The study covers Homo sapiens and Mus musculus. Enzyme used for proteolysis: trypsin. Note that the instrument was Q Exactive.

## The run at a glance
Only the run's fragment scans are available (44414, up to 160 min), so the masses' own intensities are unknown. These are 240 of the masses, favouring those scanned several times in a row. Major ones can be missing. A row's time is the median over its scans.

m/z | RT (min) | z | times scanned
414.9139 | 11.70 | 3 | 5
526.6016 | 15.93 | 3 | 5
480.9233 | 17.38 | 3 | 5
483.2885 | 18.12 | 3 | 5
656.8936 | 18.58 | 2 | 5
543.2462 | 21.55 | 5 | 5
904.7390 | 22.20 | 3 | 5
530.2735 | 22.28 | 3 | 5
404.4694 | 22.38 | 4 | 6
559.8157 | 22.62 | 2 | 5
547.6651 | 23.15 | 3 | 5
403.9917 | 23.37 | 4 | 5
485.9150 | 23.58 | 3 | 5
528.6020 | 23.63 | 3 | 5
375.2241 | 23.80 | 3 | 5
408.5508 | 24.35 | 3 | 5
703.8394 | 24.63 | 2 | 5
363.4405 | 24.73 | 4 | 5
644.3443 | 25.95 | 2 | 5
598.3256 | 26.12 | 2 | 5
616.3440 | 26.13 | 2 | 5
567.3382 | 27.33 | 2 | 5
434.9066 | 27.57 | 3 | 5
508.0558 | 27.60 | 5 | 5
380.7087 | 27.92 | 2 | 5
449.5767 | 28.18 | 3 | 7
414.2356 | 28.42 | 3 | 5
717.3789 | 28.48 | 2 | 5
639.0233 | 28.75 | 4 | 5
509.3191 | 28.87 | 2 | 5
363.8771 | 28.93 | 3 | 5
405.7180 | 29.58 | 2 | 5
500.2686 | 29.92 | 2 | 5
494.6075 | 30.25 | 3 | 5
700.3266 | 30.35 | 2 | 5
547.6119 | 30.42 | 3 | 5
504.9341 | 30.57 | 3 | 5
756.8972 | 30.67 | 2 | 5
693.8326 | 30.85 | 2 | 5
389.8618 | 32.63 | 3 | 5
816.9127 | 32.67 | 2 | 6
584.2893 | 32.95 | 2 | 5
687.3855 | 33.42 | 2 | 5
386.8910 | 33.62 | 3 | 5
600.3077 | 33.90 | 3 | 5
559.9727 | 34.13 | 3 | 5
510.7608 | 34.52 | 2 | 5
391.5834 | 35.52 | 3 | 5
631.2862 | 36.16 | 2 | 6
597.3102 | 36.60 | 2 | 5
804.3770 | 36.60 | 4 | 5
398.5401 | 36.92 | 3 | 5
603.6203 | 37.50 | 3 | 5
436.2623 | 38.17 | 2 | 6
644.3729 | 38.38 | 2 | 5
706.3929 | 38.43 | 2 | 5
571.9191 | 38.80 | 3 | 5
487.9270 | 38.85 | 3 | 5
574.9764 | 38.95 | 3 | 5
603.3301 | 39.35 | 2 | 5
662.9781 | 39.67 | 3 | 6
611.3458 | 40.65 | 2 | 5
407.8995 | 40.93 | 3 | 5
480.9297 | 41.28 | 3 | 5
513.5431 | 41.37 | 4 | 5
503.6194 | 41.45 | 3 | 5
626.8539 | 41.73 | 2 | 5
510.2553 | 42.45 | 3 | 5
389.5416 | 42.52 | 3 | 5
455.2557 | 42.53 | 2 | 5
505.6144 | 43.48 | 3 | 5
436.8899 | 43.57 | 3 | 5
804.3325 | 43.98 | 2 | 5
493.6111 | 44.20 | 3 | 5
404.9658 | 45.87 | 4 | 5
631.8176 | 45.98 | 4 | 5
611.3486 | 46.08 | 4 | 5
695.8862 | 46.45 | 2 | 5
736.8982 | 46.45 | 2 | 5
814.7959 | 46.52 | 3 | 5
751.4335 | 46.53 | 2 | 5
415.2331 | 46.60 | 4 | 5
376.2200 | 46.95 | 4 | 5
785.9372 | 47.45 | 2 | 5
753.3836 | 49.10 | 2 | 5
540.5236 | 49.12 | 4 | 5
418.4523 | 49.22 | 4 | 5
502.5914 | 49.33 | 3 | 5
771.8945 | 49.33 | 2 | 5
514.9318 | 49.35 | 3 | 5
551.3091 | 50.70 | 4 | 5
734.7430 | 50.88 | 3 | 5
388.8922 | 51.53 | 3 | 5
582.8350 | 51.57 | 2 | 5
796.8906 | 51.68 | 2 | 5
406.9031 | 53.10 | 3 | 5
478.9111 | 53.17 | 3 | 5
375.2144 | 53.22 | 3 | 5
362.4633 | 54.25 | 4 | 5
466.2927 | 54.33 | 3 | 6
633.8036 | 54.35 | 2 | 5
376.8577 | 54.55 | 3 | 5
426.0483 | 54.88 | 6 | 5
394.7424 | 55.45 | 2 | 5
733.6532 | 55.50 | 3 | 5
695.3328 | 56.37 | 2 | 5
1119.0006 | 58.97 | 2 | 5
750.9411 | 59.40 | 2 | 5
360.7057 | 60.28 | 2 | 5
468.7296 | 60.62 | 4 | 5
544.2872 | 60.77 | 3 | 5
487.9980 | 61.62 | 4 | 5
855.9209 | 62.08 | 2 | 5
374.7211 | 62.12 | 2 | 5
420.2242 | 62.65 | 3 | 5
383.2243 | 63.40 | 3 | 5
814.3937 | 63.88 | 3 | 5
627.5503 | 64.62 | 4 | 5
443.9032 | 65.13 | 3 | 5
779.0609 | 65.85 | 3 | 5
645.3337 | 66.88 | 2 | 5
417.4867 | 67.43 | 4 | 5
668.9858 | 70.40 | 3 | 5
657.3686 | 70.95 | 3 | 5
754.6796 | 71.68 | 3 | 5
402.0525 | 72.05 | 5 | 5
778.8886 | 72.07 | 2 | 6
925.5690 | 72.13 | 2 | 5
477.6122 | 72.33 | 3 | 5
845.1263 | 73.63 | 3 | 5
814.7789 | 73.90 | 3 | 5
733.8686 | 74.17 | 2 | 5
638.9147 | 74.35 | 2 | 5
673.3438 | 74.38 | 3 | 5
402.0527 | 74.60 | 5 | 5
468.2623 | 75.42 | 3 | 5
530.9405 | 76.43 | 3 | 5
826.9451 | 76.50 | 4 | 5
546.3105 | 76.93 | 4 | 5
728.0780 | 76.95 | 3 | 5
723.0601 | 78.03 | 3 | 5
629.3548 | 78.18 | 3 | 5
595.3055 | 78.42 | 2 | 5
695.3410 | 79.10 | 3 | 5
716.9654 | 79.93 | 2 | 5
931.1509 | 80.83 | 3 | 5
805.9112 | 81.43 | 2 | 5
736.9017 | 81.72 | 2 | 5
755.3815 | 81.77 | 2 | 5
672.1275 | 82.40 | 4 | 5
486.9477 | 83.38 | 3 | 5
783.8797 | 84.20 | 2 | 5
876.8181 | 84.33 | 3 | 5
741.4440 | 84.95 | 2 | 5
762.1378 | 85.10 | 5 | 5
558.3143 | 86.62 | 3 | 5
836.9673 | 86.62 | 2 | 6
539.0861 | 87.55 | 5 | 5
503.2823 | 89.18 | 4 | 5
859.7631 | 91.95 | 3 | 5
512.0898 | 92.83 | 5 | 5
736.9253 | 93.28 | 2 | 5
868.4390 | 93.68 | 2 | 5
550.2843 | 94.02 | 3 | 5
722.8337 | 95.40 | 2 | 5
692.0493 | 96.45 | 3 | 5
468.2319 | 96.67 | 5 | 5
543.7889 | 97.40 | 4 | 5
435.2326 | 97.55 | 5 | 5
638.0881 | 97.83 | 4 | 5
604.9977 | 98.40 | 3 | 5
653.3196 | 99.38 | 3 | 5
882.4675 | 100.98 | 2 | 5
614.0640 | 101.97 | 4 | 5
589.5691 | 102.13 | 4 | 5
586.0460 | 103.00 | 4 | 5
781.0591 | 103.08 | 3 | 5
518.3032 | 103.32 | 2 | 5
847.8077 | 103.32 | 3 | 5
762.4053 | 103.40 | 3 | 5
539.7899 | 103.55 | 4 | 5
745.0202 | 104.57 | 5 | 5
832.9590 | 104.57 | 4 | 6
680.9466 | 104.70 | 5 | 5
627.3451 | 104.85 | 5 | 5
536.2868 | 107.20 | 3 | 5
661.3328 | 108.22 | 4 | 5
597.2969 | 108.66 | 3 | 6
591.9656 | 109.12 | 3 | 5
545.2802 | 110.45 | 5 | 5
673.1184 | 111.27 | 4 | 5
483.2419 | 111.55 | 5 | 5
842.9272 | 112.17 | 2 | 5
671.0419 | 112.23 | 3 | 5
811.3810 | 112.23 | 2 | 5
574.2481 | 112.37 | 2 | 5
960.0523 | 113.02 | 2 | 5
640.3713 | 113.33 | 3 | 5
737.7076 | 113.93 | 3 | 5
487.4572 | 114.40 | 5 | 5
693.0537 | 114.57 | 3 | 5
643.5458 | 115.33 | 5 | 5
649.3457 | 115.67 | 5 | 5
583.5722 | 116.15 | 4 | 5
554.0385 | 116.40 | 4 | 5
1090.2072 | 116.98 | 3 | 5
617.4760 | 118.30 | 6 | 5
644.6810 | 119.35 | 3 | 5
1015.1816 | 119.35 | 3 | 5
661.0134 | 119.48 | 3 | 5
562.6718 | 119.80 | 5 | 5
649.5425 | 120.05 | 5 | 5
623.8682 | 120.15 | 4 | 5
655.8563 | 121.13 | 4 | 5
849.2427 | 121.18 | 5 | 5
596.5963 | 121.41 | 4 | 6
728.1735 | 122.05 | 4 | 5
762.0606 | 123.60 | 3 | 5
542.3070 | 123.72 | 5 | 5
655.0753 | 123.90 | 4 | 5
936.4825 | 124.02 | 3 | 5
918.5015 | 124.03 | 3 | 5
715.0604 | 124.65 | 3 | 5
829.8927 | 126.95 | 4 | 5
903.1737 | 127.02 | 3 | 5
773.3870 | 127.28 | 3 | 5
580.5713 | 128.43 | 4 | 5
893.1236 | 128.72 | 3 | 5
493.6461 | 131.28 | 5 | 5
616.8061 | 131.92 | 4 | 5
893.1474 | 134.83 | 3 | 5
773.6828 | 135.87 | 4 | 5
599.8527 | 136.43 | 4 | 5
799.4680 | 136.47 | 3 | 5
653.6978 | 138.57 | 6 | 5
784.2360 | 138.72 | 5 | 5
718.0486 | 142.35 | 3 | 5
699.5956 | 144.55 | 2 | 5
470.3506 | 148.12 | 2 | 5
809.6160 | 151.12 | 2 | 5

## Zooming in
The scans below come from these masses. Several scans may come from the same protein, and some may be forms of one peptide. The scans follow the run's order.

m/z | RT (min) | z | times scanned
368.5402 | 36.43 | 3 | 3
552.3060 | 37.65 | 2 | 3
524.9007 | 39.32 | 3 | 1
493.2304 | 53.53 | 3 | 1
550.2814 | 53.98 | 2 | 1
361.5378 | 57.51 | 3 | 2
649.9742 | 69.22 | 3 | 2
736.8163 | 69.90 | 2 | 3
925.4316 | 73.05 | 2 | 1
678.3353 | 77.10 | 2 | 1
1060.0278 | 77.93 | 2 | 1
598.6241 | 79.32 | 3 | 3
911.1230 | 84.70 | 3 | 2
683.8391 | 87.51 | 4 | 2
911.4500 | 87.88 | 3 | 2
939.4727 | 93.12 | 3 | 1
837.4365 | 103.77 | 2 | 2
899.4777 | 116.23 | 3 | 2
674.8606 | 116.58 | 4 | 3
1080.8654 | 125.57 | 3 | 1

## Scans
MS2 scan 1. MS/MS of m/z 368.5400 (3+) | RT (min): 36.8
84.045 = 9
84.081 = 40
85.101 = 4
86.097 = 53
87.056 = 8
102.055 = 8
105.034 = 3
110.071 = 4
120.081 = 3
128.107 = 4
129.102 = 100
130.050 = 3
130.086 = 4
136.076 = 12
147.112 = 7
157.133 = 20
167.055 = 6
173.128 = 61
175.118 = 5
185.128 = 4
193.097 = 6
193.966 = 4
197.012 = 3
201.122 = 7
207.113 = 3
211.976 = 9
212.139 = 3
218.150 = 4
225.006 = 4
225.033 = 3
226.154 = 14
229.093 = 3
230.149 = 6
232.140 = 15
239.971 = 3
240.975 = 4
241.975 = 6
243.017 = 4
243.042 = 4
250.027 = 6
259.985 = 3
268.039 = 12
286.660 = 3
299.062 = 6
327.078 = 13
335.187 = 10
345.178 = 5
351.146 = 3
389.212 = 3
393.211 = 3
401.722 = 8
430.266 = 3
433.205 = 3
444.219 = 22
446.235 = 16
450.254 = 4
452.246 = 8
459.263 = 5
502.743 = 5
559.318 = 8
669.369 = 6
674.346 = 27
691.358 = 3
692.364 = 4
Marked peaks: 147.112 y(1) +K, 218.150 y(2) +A, 389.212 y(4) +GN, 446.235 y(5) +G, 559.318 y(6) +L, 674.346 y(7) +D, 401.722 y(8)²⁺ +K, 452.246 y(9)²⁺ +T, 201.122 b(2) +SL, 430.266 b(4) +TK, 129.102 y(1)-H2O, 130.086 y(1)-NH3, 393.211 y(8)-NH3²⁺, 173.128 a(2), 229.093 internal GGN, 345.178 internal TKD, 84.081 Imm-K-NH3, 86.097 Imm-L/I, 87.056 Imm-N
Likeliest peptide: SLTKDLGGNAK (high)
From: Isocitrate dehydrogenase [NAD] subunit alpha, mitochondrial (IDH3A, P50213)

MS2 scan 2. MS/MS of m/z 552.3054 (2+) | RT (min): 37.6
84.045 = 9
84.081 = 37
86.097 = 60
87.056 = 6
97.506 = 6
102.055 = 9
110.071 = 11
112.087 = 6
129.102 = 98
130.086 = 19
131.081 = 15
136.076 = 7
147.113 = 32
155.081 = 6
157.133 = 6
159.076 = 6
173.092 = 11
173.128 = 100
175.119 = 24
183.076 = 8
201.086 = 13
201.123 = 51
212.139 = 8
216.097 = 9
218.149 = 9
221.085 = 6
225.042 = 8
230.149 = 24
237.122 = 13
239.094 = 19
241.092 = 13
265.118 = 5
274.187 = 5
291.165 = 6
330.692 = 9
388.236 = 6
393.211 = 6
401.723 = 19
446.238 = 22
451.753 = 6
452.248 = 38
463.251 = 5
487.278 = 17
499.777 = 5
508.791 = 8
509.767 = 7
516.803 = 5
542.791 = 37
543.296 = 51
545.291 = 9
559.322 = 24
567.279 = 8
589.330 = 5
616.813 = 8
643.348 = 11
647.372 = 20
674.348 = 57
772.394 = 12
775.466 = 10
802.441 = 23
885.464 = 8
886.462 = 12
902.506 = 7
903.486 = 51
The same neutral mass as scan 1, in a different charge state. Recurring here: scan 1's b(2), y(1), y(2), y(5), y(6), y(7), y(8)²⁺ and y(9)²⁺.
Marked peaks: 147.113 y(1) +K, 218.149 y(2) +A, 446.238 y(5) +GGN, 559.322 y(6) +L, 674.348 y(7) +D, 802.441 y(8) +K, 401.723 y(8)²⁺, 903.486 y(9) +T, 452.248 y(9)²⁺, 508.791 y(10)²⁺ +L, 201.123 b(2) +SL, 545.291 b(5) +TKD, 886.462 b(9), 129.102 y(1)-H2O, 130.086 y(1)-NH3, 393.211 y(8)-NH3²⁺, 499.777 y(10)-H2O²⁺, 173.128 a(2), 543.296 p-H2O²⁺, 212.139 internal TK-H2O, 230.149 internal TK, 84.081 Imm-K-NH3, 86.097 Imm-L/I, 87.056 Imm-N
Likeliest peptide: SLTKDLGGNAK (high)
From: Isocitrate dehydrogenase [NAD] subunit alpha, mitochondrial (IDH3A, P50213)
Probably mixed in: AGSLKAITAGSK/2 at m/z 552.33, with 216.097 b(3), 291.165 y(3), 463.251 y(5), 647.372 y(7), 775.466 y(8)

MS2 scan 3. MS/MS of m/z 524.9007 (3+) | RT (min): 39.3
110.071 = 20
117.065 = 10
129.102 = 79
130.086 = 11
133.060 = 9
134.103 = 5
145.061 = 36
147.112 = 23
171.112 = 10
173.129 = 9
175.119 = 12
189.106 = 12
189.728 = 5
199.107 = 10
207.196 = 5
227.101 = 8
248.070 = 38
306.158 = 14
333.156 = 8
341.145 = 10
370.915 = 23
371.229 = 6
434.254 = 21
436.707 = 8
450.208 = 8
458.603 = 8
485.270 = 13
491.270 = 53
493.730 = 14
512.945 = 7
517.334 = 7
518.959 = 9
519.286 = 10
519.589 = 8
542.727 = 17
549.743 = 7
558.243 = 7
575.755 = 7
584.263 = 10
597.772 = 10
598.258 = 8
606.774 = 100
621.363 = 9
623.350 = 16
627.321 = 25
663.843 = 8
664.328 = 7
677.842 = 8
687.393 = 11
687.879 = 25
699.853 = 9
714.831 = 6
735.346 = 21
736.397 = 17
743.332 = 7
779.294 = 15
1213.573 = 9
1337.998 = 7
Marked peaks: 147.112 y(1) +K, 434.254 y(3) +MR, 735.346 y(6) +GED, 436.707 y(7)²⁺ +H, 493.730 y(8)²⁺ +N, 558.243 y(9)²⁺ +E, 606.774 y(10)²⁺ +P, 743.332 y(13)²⁺ +GCI, 145.061 b(2) +SG, 248.070 b(3) +C, 129.102 y(1)-H2O, 130.086 y(1)-NH3, 597.772 y(10)-H2O²⁺, 598.258 y(10)-NH3²⁺, 117.065 a(2), 341.145 internal PEN, 110.071 Imm-H
Likeliest peptide: SGCIPENHGEDMRK (high)
From: Pseudouridylate synthase 1 homolog (PUS1, Q9Y606)

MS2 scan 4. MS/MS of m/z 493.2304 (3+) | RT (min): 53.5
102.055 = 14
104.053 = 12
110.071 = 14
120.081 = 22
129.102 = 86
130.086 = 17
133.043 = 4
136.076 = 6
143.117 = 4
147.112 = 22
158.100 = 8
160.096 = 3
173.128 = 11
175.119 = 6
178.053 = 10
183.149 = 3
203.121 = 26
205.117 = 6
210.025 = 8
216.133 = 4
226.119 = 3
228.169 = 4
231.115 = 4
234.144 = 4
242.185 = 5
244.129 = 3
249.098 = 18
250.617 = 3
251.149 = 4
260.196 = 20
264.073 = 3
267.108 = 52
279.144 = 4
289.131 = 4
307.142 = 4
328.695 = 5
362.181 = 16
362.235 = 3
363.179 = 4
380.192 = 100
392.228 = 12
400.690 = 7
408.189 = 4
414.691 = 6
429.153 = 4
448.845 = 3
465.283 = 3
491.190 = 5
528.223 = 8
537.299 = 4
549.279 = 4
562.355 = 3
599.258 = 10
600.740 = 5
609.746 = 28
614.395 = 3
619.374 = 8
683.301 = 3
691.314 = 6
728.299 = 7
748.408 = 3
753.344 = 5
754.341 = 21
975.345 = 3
Marked peaks: 147.112 y(1) +K, 260.196 y(2) +I, 429.153 b(3) +C[Pyro-carbamidomethyl]RE, 528.223 b(4) +V, 599.258 b(5) +A, 728.299 b(6) +E, 609.746 b(10)²⁺, 129.102 y(1)-H2O, 130.086 y(1)-NH3, 242.185 y(2)-H2O, 600.740 b(10)-H2O²⁺, 102.055 Imm-E, 133.043 Imm-C(cam)
Likeliest peptide: C[Pyro-carbamidomethyl]REVAESC[Carbamidomethyl]KDIK (medium)
From: Isocitrate dehydrogenase [NAD] subunit alpha, mitochondrial (IDH3A, P50213), if the peptide is right

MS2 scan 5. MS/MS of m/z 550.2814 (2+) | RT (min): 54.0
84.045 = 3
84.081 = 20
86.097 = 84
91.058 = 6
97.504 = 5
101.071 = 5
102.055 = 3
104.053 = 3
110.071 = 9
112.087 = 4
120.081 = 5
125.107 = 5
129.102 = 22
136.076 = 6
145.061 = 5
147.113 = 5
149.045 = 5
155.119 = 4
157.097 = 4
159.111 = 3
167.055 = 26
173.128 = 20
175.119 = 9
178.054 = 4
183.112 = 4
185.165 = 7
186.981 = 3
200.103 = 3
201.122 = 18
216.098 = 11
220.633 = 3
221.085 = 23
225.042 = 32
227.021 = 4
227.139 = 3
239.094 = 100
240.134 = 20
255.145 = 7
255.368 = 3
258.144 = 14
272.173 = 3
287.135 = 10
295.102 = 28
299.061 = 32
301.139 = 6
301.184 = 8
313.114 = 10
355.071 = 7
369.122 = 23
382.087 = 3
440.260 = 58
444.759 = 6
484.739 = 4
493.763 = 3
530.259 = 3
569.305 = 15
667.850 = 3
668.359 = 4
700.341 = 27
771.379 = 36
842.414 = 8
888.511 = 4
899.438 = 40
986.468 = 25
Marked peaks: 175.119 y(1) +R, 272.173 y(2) +P, 440.260 y(4) +PA, 569.305 y(5) +E, 700.341 y(6) +M, 771.379 y(7) +A, 842.414 y(8) +A, 899.438 y(9) +G, 986.468 y(10) +S, 201.122 b(2) +LS, 258.144 b(3) +G, 255.145 y(2)-NH3, 183.112 b(2)-H2O, 240.134 b(3)-H2O, 173.128 a(2), 145.061 internal SG, 200.103 internal GAA, 216.098 internal SGA, 287.135 internal SGAA, 84.045 Imm-E-H2O, 86.097 Imm-L/I, 102.055 Imm-E, 104.053 Imm-M, 112.087 Imm-R-NH3
Likeliest peptide: LSGAAMEPAPR (high)
From: Protein adenylyltransferase SelO, mitochondrial (SELENOO, Q9BVL4)

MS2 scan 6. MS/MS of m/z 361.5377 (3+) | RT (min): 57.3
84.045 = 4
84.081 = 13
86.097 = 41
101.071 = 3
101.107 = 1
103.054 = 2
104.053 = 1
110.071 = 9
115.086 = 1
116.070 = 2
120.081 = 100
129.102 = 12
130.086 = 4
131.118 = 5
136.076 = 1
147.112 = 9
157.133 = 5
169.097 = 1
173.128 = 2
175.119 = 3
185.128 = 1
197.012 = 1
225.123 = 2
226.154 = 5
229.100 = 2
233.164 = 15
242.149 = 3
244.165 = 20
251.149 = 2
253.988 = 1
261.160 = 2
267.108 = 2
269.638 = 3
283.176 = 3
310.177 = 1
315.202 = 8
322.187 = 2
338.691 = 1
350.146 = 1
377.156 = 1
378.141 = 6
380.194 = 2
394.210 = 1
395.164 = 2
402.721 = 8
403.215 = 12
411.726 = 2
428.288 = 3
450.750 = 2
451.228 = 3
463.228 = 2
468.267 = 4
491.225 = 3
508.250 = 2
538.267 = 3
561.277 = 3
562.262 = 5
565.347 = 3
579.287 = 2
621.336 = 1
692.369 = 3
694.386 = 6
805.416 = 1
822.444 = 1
Marked peaks: 147.112 y(1) +K, 244.165 y(2) +P, 315.202 y(3) +A, 428.288 y(4) +L, 565.347 y(5) +H, 283.176 y(5)²⁺, 694.386 y(6) +E, 822.444 y(7) +Q, 411.726 y(7)²⁺, 468.267 y(8)²⁺ +L, 261.160 b(2) +FL, 129.102 y(1)-H2O, 130.086 y(1)-NH3, 226.154 y(2)-H2O, 338.691 y(6)-H2O²⁺, 805.416 y(7)-NH3, 402.721 y(7)-H2O²⁺, 403.215 y(7)-NH3²⁺, 233.164 a(2), 157.133 internal LA-CO, 169.097 internal AP, 185.128 internal LA, 242.149 internal LQ, 251.149 internal HL, 267.108 internal EH, 322.187 internal HLA, 377.156 internal QEH-H2O, 380.194 internal EHL, 395.164 internal QEH, 451.228 internal EHLA, 508.250 internal LQEH, 84.045 Imm-E-H2O, 84.081 Imm-K-NH3, 86.097 Imm-L/I, 101.071 Imm-Q, 101.107 Imm-K, 110.071 Imm-H, 120.081 Imm-F
Likeliest peptide: FLQEHLAPK (high)
From: Isovaleryl-CoA dehydrogenase, mitochondrial (IVD, P26440)

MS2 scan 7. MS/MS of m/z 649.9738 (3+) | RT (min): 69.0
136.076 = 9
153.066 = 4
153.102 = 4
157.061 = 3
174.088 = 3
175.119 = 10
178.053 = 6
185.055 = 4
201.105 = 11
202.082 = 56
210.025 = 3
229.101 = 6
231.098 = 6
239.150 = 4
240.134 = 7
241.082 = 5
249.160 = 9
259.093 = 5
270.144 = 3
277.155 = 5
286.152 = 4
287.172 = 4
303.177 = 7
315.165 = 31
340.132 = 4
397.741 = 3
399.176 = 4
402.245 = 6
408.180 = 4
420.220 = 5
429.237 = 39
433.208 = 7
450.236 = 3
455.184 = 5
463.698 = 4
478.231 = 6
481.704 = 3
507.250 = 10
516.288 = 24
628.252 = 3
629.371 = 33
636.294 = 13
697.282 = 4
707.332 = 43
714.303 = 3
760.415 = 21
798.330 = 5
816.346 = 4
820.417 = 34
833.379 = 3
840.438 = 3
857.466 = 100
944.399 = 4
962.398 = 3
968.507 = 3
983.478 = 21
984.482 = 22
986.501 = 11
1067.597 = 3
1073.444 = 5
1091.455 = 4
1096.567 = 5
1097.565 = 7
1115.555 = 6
Marked peaks: 175.119 y(1) +R, 303.177 y(2) +Q, 402.245 y(3) +V, 516.288 y(4) +N, 629.371 y(5) +L, 760.415 y(6) +M, 857.466 y(7) +P, 429.237 y(7)²⁺, 986.501 y(8) +E, 1115.555 y(9) +E, 962.398 b(9), 481.704 b(9)²⁺, 1091.455 b(10) +E, 286.152 y(2)-NH3, 840.438 y(7)-NH3, 968.507 y(8)-H2O, 239.150 b(2)-H2O, 240.134 b(2)-NH3, 628.252 b(6)-NH3, 714.303 b(7)-H2O, 816.346 b(8)-NH3, 408.180 b(8)-H2O²⁺, 944.399 b(9)-H2O, 1073.444 b(10)-H2O, 201.105 internal PM-CO, 229.101 internal PM, 231.098 internal TE, 241.082 internal EE-H2O, 259.093 internal EE
Likeliest peptide: QKN[Deamidated]GDTSTEEPMLNVQR (high)
From: Small ribosomal subunit protein mS34 (MRPS34, P82930)

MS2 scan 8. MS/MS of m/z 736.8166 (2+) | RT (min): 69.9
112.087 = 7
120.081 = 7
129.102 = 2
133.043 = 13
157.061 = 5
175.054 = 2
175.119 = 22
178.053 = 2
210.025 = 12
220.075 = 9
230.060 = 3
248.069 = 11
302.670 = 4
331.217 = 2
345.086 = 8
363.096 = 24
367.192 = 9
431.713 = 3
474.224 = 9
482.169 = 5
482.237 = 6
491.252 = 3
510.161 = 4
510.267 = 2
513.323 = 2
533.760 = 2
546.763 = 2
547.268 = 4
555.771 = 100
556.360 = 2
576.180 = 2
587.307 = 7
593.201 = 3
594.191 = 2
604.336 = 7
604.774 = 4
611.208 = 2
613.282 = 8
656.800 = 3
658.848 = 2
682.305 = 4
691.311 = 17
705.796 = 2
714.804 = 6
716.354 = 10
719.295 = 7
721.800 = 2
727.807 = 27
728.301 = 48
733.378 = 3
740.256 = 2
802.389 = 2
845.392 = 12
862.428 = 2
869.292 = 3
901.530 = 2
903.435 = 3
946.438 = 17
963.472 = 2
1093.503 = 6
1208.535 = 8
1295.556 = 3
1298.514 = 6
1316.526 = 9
Marked peaks: 175.119 y(1) +R, 331.217 y(2) +R, 491.252 y(3) +C[Carbamidomethyl], 604.336 y(4) +I, 733.378 y(5) +E, 367.192 y(5)²⁺, 862.428 y(6) +E, 431.713 y(6)²⁺, 963.472 y(7) +T, 482.237 y(7)²⁺, 555.771 y(8)²⁺ +F, 613.282 y(9)²⁺ +D, 656.800 y(10)²⁺ +S, 248.069 b(2) +C[Carbamidomethyl]S, 363.096 b(3) +D, 510.161 b(4) +F, 611.208 b(5) +T, 740.256 b(6) +E, 869.292 b(7) +E, 1298.514 b(10) +IC[Carbamidomethyl]R, 474.224 y(3)-NH3, 587.307 y(4)-NH3, 716.354 y(5)-NH3, 845.392 y(6)-NH3, 946.438 y(7)-NH3, 1093.503 y(8)-NH3, 546.763 y(8)-H2O²⁺, 1208.535 y(9)-NH3, 604.774 y(9)-NH3²⁺, 1295.556 y(10)-NH3, 230.060 b(2)-H2O, 345.086 b(3)-H2O, 593.201 b(5)-H2O, 133.043 a(1), 220.075 a(2), 482.169 a(4), 727.807 p-H2O²⁺, 728.301 p-NH3²⁺, 112.087 Imm-R-NH3, 120.081 Imm-F
Likeliest peptide: C[Carbamidomethyl]SDFTEEIC[Carbamidomethyl]RR (high)
From: Isocitrate dehydrogenase [NAD] subunit alpha, mitochondrial (IDH3A, P50213)

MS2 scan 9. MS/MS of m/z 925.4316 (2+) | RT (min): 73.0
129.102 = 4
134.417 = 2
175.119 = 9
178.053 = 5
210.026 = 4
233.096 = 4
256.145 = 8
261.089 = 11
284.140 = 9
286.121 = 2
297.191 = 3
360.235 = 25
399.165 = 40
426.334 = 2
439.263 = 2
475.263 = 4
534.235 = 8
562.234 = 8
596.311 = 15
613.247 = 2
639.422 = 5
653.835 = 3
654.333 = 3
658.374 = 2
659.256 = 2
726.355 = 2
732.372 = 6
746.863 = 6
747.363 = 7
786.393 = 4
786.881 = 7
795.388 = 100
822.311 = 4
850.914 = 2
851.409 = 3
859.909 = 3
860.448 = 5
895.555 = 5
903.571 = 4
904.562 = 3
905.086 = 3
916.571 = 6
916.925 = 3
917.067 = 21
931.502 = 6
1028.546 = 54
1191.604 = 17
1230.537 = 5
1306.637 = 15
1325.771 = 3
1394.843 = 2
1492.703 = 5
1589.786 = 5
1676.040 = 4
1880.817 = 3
Marked peaks: 175.119 y(1) +R, 360.235 y(3) +KG, 475.263 y(4) +D, 732.372 y(6) +QE, 860.448 y(7) +K, 931.502 y(8) +A, 1028.546 y(9) +P, 1191.604 y(10) +Y, 596.311 y(10)²⁺, 1306.637 y(11) +D, 653.835 y(11)²⁺, 1492.703 y(12) +W, 746.863 y(12)²⁺, 1589.786 y(13) +P, 795.388 y(13)²⁺, 859.909 y(14)²⁺ +E, 261.089 b(2) +ME, 659.256 b(5) +PWD, 822.311 b(6) +Y, 786.393 y(13)-H2O²⁺, 786.881 y(13)-NH3²⁺, 850.914 y(14)-H2O²⁺, 851.409 y(14)-NH3²⁺, 233.096 a(2), 916.925 p-NH3²⁺, 256.145 internal PW-CO, 284.140 internal PW, 297.191 internal PAK, 399.165 internal PWD, 654.333 y(11)²⁺ M+1, 747.363 y(12)²⁺ M+1
Likeliest peptide: MEPWDYPAKQEDKGR (high)
From: Small ribosomal subunit protein mS34 (MRPS34, P82930)

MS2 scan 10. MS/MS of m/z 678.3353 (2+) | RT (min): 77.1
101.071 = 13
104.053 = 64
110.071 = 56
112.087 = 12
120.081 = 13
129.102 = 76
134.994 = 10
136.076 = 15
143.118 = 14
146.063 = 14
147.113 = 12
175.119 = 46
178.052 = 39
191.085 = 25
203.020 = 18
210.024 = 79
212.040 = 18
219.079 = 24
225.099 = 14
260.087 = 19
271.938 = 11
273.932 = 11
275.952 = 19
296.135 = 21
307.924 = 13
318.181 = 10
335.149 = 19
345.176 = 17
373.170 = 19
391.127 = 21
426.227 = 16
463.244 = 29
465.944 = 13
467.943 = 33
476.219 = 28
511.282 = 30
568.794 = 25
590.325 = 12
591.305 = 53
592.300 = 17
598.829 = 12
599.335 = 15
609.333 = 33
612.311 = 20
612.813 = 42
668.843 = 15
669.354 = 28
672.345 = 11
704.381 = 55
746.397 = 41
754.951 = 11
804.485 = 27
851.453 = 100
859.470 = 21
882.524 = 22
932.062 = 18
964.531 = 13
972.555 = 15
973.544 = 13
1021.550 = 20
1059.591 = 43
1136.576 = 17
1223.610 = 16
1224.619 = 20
Marked peaks: 175.119 y(1) +R, 335.149 y(2) +C[Carbamidomethyl], 463.244 y(3) +K, 591.305 y(4) +Q, 704.381 y(5) +L, 851.453 y(6) +F, 426.227 y(6)²⁺, 964.531 y(7) +L, 1021.550 y(8) +G, 511.282 y(8)²⁺, 1136.576 y(9) +D, 568.794 y(9)²⁺, 1223.610 y(10) +S, 612.311 y(10)²⁺, 219.079 b(2) +MS, 391.127 b(4) +DG, 191.085 a(2), 260.087 internal SDG, 318.181 internal GLF, 373.170 internal SDGL, 101.071 Imm-Q, 104.053 Imm-M, 112.087 Imm-R-NH3, 120.081 Imm-F, 612.813 y(10)²⁺ M+1, 1224.619 y(10) M+1
Likeliest peptide: MSDGLFLQKC[Carbamidomethyl]R with an M+1 precursor (high)
From: Isocitrate dehydrogenase [NAD] subunit alpha, mitochondrial (IDH3A, P50213)

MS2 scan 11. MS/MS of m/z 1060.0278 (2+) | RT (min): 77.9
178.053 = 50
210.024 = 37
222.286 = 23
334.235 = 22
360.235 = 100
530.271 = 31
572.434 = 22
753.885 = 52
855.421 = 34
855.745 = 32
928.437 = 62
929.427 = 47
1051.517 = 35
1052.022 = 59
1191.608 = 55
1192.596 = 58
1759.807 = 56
Relative to scan 9, this peptide measures about 269.19 Da heavier. Recurring here: that scan's y(3) and y(10). Shifted by that mass: scan 9's b(2) to 530.271 (b(4) here), b(5) to 928.437 (b(7) here).
Marked peaks: 360.235 y(3) +KGR, 1191.608 y(10), 530.271 b(4), 928.437 b(7) +PWD, 1759.807 b(14), 1051.517 p-NH3²⁺, 1052.022 p-NH3²⁺ M+1
Likeliest peptide: IRMEPWDYPAKQEDKGR (low)
From: Small ribosomal subunit protein mS34 (MRPS34, P82930), if the peptide is right

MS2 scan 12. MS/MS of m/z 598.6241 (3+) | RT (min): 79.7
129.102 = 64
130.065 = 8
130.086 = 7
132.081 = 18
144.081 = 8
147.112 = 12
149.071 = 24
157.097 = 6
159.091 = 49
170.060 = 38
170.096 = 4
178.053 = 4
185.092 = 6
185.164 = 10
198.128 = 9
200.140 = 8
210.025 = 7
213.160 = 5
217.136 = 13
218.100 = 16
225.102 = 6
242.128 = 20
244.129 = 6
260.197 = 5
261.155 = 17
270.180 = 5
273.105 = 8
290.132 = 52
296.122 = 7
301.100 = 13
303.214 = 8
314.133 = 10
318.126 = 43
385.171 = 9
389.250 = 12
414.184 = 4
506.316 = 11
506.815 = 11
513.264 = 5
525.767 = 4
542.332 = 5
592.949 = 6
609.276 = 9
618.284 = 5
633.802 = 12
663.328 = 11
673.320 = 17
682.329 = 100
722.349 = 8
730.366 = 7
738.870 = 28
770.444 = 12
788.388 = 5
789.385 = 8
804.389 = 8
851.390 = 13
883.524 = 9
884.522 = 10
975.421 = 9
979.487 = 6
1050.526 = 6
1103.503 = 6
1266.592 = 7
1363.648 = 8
Marked peaks: 147.112 y(1) +K, 261.155 y(2) +N, 389.250 y(3) +K, 722.349 y(6) +SMD, 851.390 y(7) +E, 979.487 y(8) +K, 1050.526 y(9) +A, 525.767 y(9)²⁺, 1266.592 y(11) +SE, 633.802 y(11)²⁺, 1363.648 y(12) +P, 682.329 y(12)²⁺, 738.870 y(13)²⁺ +I, 804.389 y(14)²⁺ +M, 318.126 b(2) +WM, 129.102 y(1)-H2O, 130.086 y(1)-NH3, 244.129 y(2)-NH3, 618.284 y(5)-NH3, 673.320 y(12)-H2O²⁺, 290.132 a(2), 592.949 p-NH3³⁺, 157.097 internal PS-CO, 185.092 internal PS, 200.140 internal AK, 296.122 internal PSE-H2O, 314.133 internal PSE, 385.171 internal PSEA, 513.264 internal PSEAK, 159.091 Imm-W
Likeliest peptide: WMIPSEAKESMDKNK (high)
From: Isocitrate dehydrogenase [NAD] subunit alpha, mitochondrial (IDH3A, P50213)

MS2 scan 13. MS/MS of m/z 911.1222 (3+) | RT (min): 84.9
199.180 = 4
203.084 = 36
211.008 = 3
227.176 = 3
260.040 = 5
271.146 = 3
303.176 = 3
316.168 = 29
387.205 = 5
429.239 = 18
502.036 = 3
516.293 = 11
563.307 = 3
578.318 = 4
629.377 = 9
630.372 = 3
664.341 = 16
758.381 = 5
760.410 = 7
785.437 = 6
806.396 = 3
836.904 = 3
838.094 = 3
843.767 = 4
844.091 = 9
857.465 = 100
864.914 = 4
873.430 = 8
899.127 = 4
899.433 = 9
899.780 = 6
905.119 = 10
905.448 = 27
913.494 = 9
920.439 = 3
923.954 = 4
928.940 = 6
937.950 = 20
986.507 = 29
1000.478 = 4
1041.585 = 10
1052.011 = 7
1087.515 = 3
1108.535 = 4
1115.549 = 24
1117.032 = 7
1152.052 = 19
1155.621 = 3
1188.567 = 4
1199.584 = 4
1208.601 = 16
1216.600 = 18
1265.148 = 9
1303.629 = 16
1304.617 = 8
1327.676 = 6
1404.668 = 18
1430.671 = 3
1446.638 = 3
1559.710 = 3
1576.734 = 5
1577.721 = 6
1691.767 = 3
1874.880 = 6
Against scan 7, the neutral mass is about 783.45 Da heavier. Shared peaks include that scan's y(2), y(4), y(5), y(6), y(7), y(7)²⁺, y(8) and y(9). Moved by the same mass, divided by the ion's charge: that scan's b(9)²⁺ to 873.430 (b(16)²⁺ here), b(10) to 1874.880 (b(17) here).
Marked peaks: 303.176 y(2) +QR, 516.293 y(4) +NV, 629.377 y(5) +L, 760.410 y(6) +M, 857.465 y(7) +P, 429.239 y(7)²⁺, 986.507 y(8) +E, 1115.549 y(9) +E, 1216.600 y(10) +T, 1303.629 y(11) +S, 1404.668 y(12) +T, 1576.734 y(14) +GD, 1152.052 y(20)²⁺, 1208.601 y(21)²⁺ +I, 1265.148 y(22)²⁺ +I, 203.084 b(2) +AM, 316.168 b(3) +I, 785.437 b(7), 913.494 b(8) +Q, 1041.585 b(9) +K, 1155.621 b(10) +N, 578.318 b(10)²⁺, 1327.676 b(12) +GD, 664.341 b(12)²⁺, 758.381 b(14)²⁺ +TS, 873.430 b(16)²⁺ +TE, 1874.880 b(17) +E, 937.950 b(17)²⁺, 1108.535 b(20)²⁺ +PML, 1199.584 y(10)-NH3, 1559.710 y(14)-NH3, 864.914 b(16)-NH3²⁺, 928.940 b(17)-H2O²⁺, 905.119 p-H2O³⁺, 905.448 p-NH3³⁺, 199.180 internal II-CO, 227.176 internal II
Likeliest peptide: AMIIAERQKNGDTSTEEPMLNVQR (high)
From: Small ribosomal subunit protein mS34 (MRPS34, P82930)

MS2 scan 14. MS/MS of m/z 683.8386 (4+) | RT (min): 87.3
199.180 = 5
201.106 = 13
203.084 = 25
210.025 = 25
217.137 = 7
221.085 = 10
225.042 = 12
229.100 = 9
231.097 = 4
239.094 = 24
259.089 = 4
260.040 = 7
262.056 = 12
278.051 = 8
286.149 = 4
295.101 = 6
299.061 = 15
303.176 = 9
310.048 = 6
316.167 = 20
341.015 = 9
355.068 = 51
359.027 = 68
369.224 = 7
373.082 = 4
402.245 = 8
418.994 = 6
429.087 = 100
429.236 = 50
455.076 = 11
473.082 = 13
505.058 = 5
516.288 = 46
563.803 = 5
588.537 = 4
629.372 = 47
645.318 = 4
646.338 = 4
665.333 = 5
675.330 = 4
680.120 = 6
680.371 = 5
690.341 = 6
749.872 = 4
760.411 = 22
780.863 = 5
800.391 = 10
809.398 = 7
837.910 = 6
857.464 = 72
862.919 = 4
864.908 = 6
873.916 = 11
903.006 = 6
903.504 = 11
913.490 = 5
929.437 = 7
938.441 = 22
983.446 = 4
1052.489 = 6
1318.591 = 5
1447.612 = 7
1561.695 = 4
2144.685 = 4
Relative to scan 13, the neutral mass is about 0.98 Da heavier. The peaks in common include that scan's b(3), b(8), y(2), y(4), y(5), y(6), y(7) and y(7)²⁺. Shifted by that mass, divided by the ion's charge: that scan's b(16)²⁺ to 873.916, b(17)²⁺ to 938.441.
Marked peaks: 303.176 y(2) +QR, 402.245 y(3) +V, 516.288 y(4) +N, 629.372 y(5) +L, 760.411 y(6) +M, 857.464 y(7) +P, 429.236 y(7)²⁺, 203.084 b(2) +AM, 316.167 b(3) +I, 913.490 b(8), 809.398 b(15)²⁺, 873.916 b(16)²⁺ +E, 938.441 b(17)²⁺ +E, 1052.489 b(19)²⁺ +PM, 286.149 y(2)-NH3, 749.872 b(14)-H2O²⁺, 800.391 b(15)-H2O²⁺, 864.908 b(16)-H2O²⁺, 929.437 b(17)-H2O²⁺, 201.106 internal PM-CO, 229.100 internal PM, 231.097 internal TE
Likeliest peptide: AMIIAERQKN[Deamidated]GDTSTEEPMLNVQR (medium)
From: Small ribosomal subunit protein mS34 (MRPS34, P82930), if the peptide is right

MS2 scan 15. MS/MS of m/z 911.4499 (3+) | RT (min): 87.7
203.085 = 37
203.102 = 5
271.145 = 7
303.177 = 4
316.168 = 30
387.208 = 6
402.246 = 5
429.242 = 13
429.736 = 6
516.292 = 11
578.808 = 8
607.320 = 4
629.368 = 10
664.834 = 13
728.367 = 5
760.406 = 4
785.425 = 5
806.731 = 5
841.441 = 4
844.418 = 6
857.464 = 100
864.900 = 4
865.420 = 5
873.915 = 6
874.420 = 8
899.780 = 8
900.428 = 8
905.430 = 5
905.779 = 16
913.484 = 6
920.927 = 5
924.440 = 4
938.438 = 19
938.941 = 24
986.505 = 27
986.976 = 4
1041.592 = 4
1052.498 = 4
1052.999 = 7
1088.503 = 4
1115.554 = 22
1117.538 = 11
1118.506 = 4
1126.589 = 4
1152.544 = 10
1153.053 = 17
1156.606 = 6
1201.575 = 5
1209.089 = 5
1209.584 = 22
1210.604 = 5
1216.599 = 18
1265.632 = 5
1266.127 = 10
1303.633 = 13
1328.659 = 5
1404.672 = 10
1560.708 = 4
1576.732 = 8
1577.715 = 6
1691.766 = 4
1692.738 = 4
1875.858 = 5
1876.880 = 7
Compared with scan 13, the neutral mass is about 0.98 Da heavier. The peaks in common include that scan's y(7), y(7)²⁺, y(8), y(9), y(10), y(11), y(12) and y(14). Shifted by that mass, divided by the ion's charge: that scan's b(10) to 1156.606, b(10)²⁺ to 578.808, b(12) to 1328.659, b(12)²⁺ to 664.834, b(16)²⁺ to 873.915.
Marked peaks: 303.177 y(2) +QR, 402.246 y(3) +V, 516.292 y(4) +N, 629.368 y(5) +L, 760.406 y(6) +M, 857.464 y(7) +P, 429.242 y(7)²⁺, 986.505 y(8) +E, 1115.554 y(9) +E, 1216.599 y(10) +T, 1303.633 y(11) +S, 1404.672 y(12) +T, 1576.732 y(14) +GD, 1691.766 y(15) +N[Deamidated], 1152.544 y(20)²⁺, 1209.089 y(21)²⁺ +I, 1265.632 y(22)²⁺ +I, 203.085 b(2) +AM, 316.168 b(3) +I, 785.425 b(7), 913.484 b(8) +Q, 1041.592 b(9) +K, 1156.606 b(10) +N[Deamidated], 578.808 b(10)²⁺, 607.320 b(11)²⁺ +G, 1328.659 b(12) +D, 664.834 b(12)²⁺, 873.915 b(16)²⁺, 1875.858 b(17) +E, 938.438 b(17)²⁺, 986.976 b(18)²⁺ +P, 1052.498 b(19)²⁺ +M, 864.900 b(16)-H2O²⁺, 865.420 b(16)-NH3²⁺, 905.430 p-H2O³⁺, 905.779 p-NH3³⁺, 874.420 b(16)²⁺ M+1, 938.941 b(17)²⁺ M+1, 1052.999 b(19)²⁺ M+1, 1153.053 y(20)²⁺ M+1, 1266.127 y(22)²⁺ M+1
Likeliest peptide: AMIIAERQKN[Deamidated]GDTSTEEPMLNVQR (high)
From: Small ribosomal subunit protein mS34 (MRPS34, P82930)

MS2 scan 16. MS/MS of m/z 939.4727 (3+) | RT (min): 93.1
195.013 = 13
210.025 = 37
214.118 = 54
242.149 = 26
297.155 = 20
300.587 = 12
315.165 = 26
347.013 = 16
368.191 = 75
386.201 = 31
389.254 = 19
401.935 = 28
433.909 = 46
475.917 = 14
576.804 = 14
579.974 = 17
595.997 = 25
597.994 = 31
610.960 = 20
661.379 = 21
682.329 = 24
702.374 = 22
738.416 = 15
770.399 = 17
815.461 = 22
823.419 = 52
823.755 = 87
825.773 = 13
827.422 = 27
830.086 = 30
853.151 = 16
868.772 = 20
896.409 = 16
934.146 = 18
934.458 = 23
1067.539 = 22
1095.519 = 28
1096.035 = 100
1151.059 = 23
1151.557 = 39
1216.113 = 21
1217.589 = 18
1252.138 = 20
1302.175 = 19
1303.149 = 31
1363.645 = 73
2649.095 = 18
Compared with scan 12, this peptide measures about 1022.55 Da heavier. Shared peaks include that scan's y(3), y(12) and y(12)²⁺.
Marked peaks: 389.254 y(3) +KNK, 1363.645 y(12), 682.329 y(12)²⁺, 1095.519 y(20)²⁺, 1216.113 y(22)²⁺ +IQ, 1302.175 y(24)²⁺ +TA, 214.118 b(2) +NV, 315.165 b(3) +T, 386.201 b(4) +A, 1151.059 y(21)-NH3²⁺, 297.155 b(3)-H2O, 368.191 b(4)-H2O, 1151.557 y(21)-NH3²⁺ M+1
Likeliest peptide: NVTAIQGPGGKWMIPSEAKESMDKNK (low)
From: Isocitrate dehydrogenase [NAD] subunit alpha, mitochondrial (IDH3A, P50213), if the peptide is right

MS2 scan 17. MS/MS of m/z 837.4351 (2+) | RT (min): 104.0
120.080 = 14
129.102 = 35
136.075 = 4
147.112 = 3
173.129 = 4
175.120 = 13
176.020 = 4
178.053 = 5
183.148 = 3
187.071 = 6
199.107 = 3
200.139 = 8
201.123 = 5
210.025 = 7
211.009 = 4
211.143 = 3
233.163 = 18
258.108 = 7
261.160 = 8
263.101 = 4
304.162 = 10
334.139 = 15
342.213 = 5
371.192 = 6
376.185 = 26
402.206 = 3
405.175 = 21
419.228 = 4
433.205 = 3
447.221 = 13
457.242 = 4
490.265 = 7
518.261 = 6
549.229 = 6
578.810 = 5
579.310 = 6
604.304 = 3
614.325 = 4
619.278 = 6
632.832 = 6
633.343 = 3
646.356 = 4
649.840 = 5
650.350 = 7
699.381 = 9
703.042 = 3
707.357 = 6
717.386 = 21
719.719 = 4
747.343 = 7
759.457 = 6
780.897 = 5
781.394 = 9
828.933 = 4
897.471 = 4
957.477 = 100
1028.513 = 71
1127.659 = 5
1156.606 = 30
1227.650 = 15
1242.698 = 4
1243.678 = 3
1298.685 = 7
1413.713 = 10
Marked peaks: 175.120 y(1) +R, 304.162 y(2) +E, 433.205 y(3) +E, 619.278 y(4) +W, 747.343 y(5) +Q, 957.477 y(7) +PI, 1028.513 y(8) +A, 1156.606 y(9) +K, 578.810 y(9)²⁺, 1227.650 y(10) +A, 614.325 y(10)²⁺, 1298.685 y(11) +A, 649.840 y(11)²⁺, 1413.713 y(12) +D, 707.357 y(12)²⁺, 780.897 y(13)²⁺ +F, 261.160 b(2) +IF, 376.185 b(3) +D, 447.221 b(4) +A, 518.261 b(5) +A, 646.356 b(6) +K, 717.386 b(7) +A, 699.381 b(7)-H2O, 233.163 a(2), 419.228 a(4), 490.265 a(5), 828.933 p-NH3²⁺, 183.148 internal PI-CO, 187.071 internal DA, 200.139 internal AK, 211.143 internal PI, 258.108 internal DAA, 263.101 internal FD, 334.139 internal FDA, 342.213 internal AAKA, 405.175 internal FDAA, 120.080 Imm-F, 579.310 y(9)²⁺ M+1, 781.394 y(13)²⁺ M+1
Likeliest peptide: IFDAAKAPIQWEER (high)
From: Isocitrate dehydrogenase [NAD] subunit alpha, mitochondrial (IDH3A, P50213)

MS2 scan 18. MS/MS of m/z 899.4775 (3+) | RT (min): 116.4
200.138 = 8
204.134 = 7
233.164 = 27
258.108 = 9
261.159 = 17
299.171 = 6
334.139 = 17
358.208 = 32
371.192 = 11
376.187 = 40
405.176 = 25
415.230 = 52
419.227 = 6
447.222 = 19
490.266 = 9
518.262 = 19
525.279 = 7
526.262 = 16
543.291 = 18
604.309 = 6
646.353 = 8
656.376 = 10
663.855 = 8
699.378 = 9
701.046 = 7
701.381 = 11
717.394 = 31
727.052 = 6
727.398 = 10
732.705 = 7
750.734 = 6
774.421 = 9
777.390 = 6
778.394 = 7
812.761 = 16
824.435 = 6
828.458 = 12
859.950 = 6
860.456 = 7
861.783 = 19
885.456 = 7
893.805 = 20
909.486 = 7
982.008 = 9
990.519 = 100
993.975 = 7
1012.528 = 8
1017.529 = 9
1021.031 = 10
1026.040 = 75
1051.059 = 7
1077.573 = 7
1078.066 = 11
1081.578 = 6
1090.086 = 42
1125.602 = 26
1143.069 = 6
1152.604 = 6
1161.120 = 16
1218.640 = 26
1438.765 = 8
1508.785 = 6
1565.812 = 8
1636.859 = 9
Compared with scan 17, this peptide measures about 1022.56 Da heavier. Shared peaks include scan 17's b(2), b(3), b(4), b(5), b(6) and b(7). Shifted by that mass, divided by the ion's charge: scan 17's y(9)²⁺ to 1090.086 (y(20)²⁺ here), y(10)²⁺ to 1125.602 (y(21)²⁺ here), y(11)²⁺ to 1161.120 (y(22)²⁺ here).
Marked peaks: 204.134 y(2) +GK, 358.208 y(4) +PG, 415.230 y(5) +G, 543.291 y(6) +Q, 656.376 y(7) +I, 828.458 y(9) +TA, 663.855 y(13)²⁺, 990.519 y(18)²⁺, 1026.040 y(19)²⁺ +A, 1090.086 y(20)²⁺ +K, 1125.602 y(21)²⁺ +A, 1161.120 y(22)²⁺ +A, 774.421 y(22)³⁺, 812.761 y(23)³⁺ +D, 861.783 y(24)³⁺ +F, 261.159 b(2) +IF, 376.187 b(3) +D, 447.222 b(4) +A, 518.262 b(5) +A, 646.353 b(6) +K, 717.394 b(7) +A, 885.456 b(15)²⁺, 1021.031 b(18)²⁺ +VTA, 1077.573 b(19)²⁺ +I, 1218.640 b(22)²⁺ +QGP, 526.262 y(6)-NH3, 982.008 y(18)-NH3²⁺, 1017.529 y(19)-NH3²⁺, 1081.578 y(20)-NH3²⁺, 1152.604 y(22)-NH3²⁺, 699.378 b(7)-H2O, 1012.528 b(18)-NH3²⁺, 233.164 a(2), 419.227 a(4), 490.266 a(5), 893.805 p-NH3³⁺, 200.138 internal AK, 258.108 internal DAA, 299.171 internal IQG, 334.139 internal FDA, 405.176 internal FDAA, 525.279 internal PIQW, 1078.066 b(19)²⁺ M+1
Likeliest peptide: IFDAAKAPIQWEERNVTAIQGPGGK (high)
From: Isocitrate dehydrogenase [NAD] subunit alpha, mitochondrial (IDH3A, P50213)

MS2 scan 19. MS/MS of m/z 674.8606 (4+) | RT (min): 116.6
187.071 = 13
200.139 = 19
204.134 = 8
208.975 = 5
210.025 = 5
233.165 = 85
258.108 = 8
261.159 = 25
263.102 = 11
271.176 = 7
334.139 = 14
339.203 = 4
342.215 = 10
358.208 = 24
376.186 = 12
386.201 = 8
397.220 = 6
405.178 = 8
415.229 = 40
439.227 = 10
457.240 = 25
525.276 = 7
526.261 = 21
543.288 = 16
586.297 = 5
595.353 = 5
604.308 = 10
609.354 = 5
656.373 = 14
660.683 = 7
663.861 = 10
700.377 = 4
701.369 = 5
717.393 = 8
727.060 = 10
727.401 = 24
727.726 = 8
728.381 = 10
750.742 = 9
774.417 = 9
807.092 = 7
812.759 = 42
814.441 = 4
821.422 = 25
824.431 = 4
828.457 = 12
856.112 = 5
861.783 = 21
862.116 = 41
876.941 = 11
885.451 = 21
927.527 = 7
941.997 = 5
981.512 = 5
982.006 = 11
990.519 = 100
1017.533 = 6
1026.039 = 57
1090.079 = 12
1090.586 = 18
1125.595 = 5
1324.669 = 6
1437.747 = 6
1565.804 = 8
Same neutral mass as scan 18, at another charge and at about the same time. Recurring here: that scan's y(9), y(13)²⁺, y(18)²⁺, y(19)²⁺, y(20)²⁺, y(21)²⁺, y(22)³⁺ and y(24)³⁺.
Marked peaks: 204.134 y(2) +GK, 358.208 y(4) +PG, 415.229 y(5) +G, 543.288 y(6) +Q, 656.373 y(7) +I, 828.457 y(9) +TA, 663.861 y(13)²⁺, 728.381 y(14)²⁺ +E, 821.422 y(15)²⁺ +W, 941.997 y(17)²⁺ +IQ, 990.519 y(18)²⁺ +P, 660.683 y(18)³⁺, 1026.039 y(19)²⁺ +A, 1090.079 y(20)²⁺ +K, 727.060 y(20)³⁺, 1125.595 y(21)²⁺ +A, 750.742 y(21)³⁺, 774.417 y(22)³⁺ +A, 861.783 y(24)³⁺ +FD, 261.159 b(2) +IF, 376.186 b(3) +D, 717.393 b(7), 814.441 b(8) +P, 927.527 b(9) +I, 885.451 b(15)²⁺, 812.759 b(22)³⁺, 526.261 y(6)-NH3, 1437.747 y(14)-H2O, 981.512 y(18)-H2O²⁺, 982.006 y(18)-NH3²⁺, 1017.533 y(19)-NH3²⁺, 876.941 b(15)-NH3²⁺, 233.165 a(2), 187.071 internal DA, 200.139 internal AK, 258.108 internal DAA, 263.102 internal FD, 271.176 internal AAK, 334.139 internal FDA, 339.203 internal PIQ, 342.215 internal AAKA, 386.201 internal DAAK, 405.178 internal FDAA, 727.401 y(20)³⁺ M+1, 862.116 y(24)³⁺ M+1, 1090.586 y(20)²⁺ M+1
Likeliest peptide: IFDAAKAPIQWEERNVTAIQGPGGK (high)
From: Isocitrate dehydrogenase [NAD] subunit alpha, mitochondrial (IDH3A, P50213)

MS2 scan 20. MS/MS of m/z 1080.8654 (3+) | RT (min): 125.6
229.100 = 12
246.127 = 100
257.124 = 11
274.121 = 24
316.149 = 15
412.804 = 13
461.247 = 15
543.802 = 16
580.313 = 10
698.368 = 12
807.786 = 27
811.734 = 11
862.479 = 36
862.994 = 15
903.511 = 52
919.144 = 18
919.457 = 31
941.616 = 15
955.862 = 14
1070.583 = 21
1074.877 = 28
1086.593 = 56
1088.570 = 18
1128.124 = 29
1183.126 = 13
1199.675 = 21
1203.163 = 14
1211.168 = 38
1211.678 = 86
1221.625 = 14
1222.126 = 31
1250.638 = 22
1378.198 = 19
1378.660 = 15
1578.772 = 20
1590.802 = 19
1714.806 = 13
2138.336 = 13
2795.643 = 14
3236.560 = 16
Marked peaks: 461.247 y(3) +WQK, 1086.593 y(9), 543.802 y(9)²⁺, 1199.675 y(10) +L, 1221.625 y(23)²⁺, 257.124 b(3) +GQA, 1378.660 b(18), 1578.772 b(20) +SL, 1222.126 y(23)²⁺ M+1
Likeliest peptide: GQAGGGGPGTGPGLGEAGSLATC[Carbamidomethyl]ELPLAKSEWQK with an M+2 precursor (low)
From: Methionine-R-sulfoxide reductase B2, mitochondrial (MSRB2, Q9Y3D2), if the peptide is right

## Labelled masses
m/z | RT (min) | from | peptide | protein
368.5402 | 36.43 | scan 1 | SLTKDLGGNAK | IDH3A
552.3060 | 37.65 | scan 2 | SLTKDLGGNAK | IDH3A
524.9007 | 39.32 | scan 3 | SGCIPENHGEDMRK | PUS1
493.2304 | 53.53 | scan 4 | C[Pyro-carbamidomethyl]REVAESC[Carbamidomethyl]KDIK (uncertain) | IDH3A, if the peptide is right
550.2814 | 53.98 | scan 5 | LSGAAMEPAPR | SELENOO
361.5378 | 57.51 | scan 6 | FLQEHLAPK | IVD
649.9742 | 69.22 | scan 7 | QKN[Deamidated]GDTSTEEPMLNVQR | MRPS34
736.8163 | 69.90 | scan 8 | C[Carbamidomethyl]SDFTEEIC[Carbamidomethyl]RR | IDH3A
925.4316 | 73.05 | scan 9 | MEPWDYPAKQEDKGR | MRPS34
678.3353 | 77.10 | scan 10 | MSDGLFLQKC[Carbamidomethyl]R with an M+1 precursor | IDH3A
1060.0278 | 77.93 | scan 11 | IRMEPWDYPAKQEDKGR (uncertain) | MRPS34, if the peptide is right
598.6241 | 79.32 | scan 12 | WMIPSEAKESMDKNK | IDH3A
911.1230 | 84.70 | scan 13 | AMIIAERQKNGDTSTEEPMLNVQR | MRPS34
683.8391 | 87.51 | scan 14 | AMIIAERQKN[Deamidated]GDTSTEEPMLNVQR (uncertain) | MRPS34, if the peptide is right
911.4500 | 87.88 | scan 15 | AMIIAERQKN[Deamidated]GDTSTEEPMLNVQR | MRPS34
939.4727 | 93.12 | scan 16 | NVTAIQGPGGKWMIPSEAKESMDKNK (uncertain) | IDH3A, if the peptide is right
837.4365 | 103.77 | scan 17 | IFDAAKAPIQWEER | IDH3A
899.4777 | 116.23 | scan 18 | IFDAAKAPIQWEERNVTAIQGPGGK | IDH3A
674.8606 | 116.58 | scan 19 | IFDAAKAPIQWEERNVTAIQGPGGK | IDH3A
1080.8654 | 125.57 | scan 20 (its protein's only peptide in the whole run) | GQAGGGGPGTGPGLGEAGSLATC[Carbamidomethyl]ELPLAKSEWQK with an M+2 precursor (uncertain) | MSRB2, if the peptide is right (rests on one peptide)

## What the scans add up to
- Scans 1, 2, 8, 10, 12, 17, 18 and 19: 6 peptides of Isocitrate dehydrogenase [NAD] subunit alpha, mitochondrial (IDH3A, P50213). These scans cover residues 53-92, 206-216 and 340-361 of its 366 residues. Scans 4 and 16 may belong here too.
- Scans 7, 9, 13 and 15: 3 peptides of Small ribosomal subunit protein mS34 (MRPS34, P82930). These scans cover residues 172-195 and 198-212 of its 218 residues. Scans 11 and 14 may belong here too.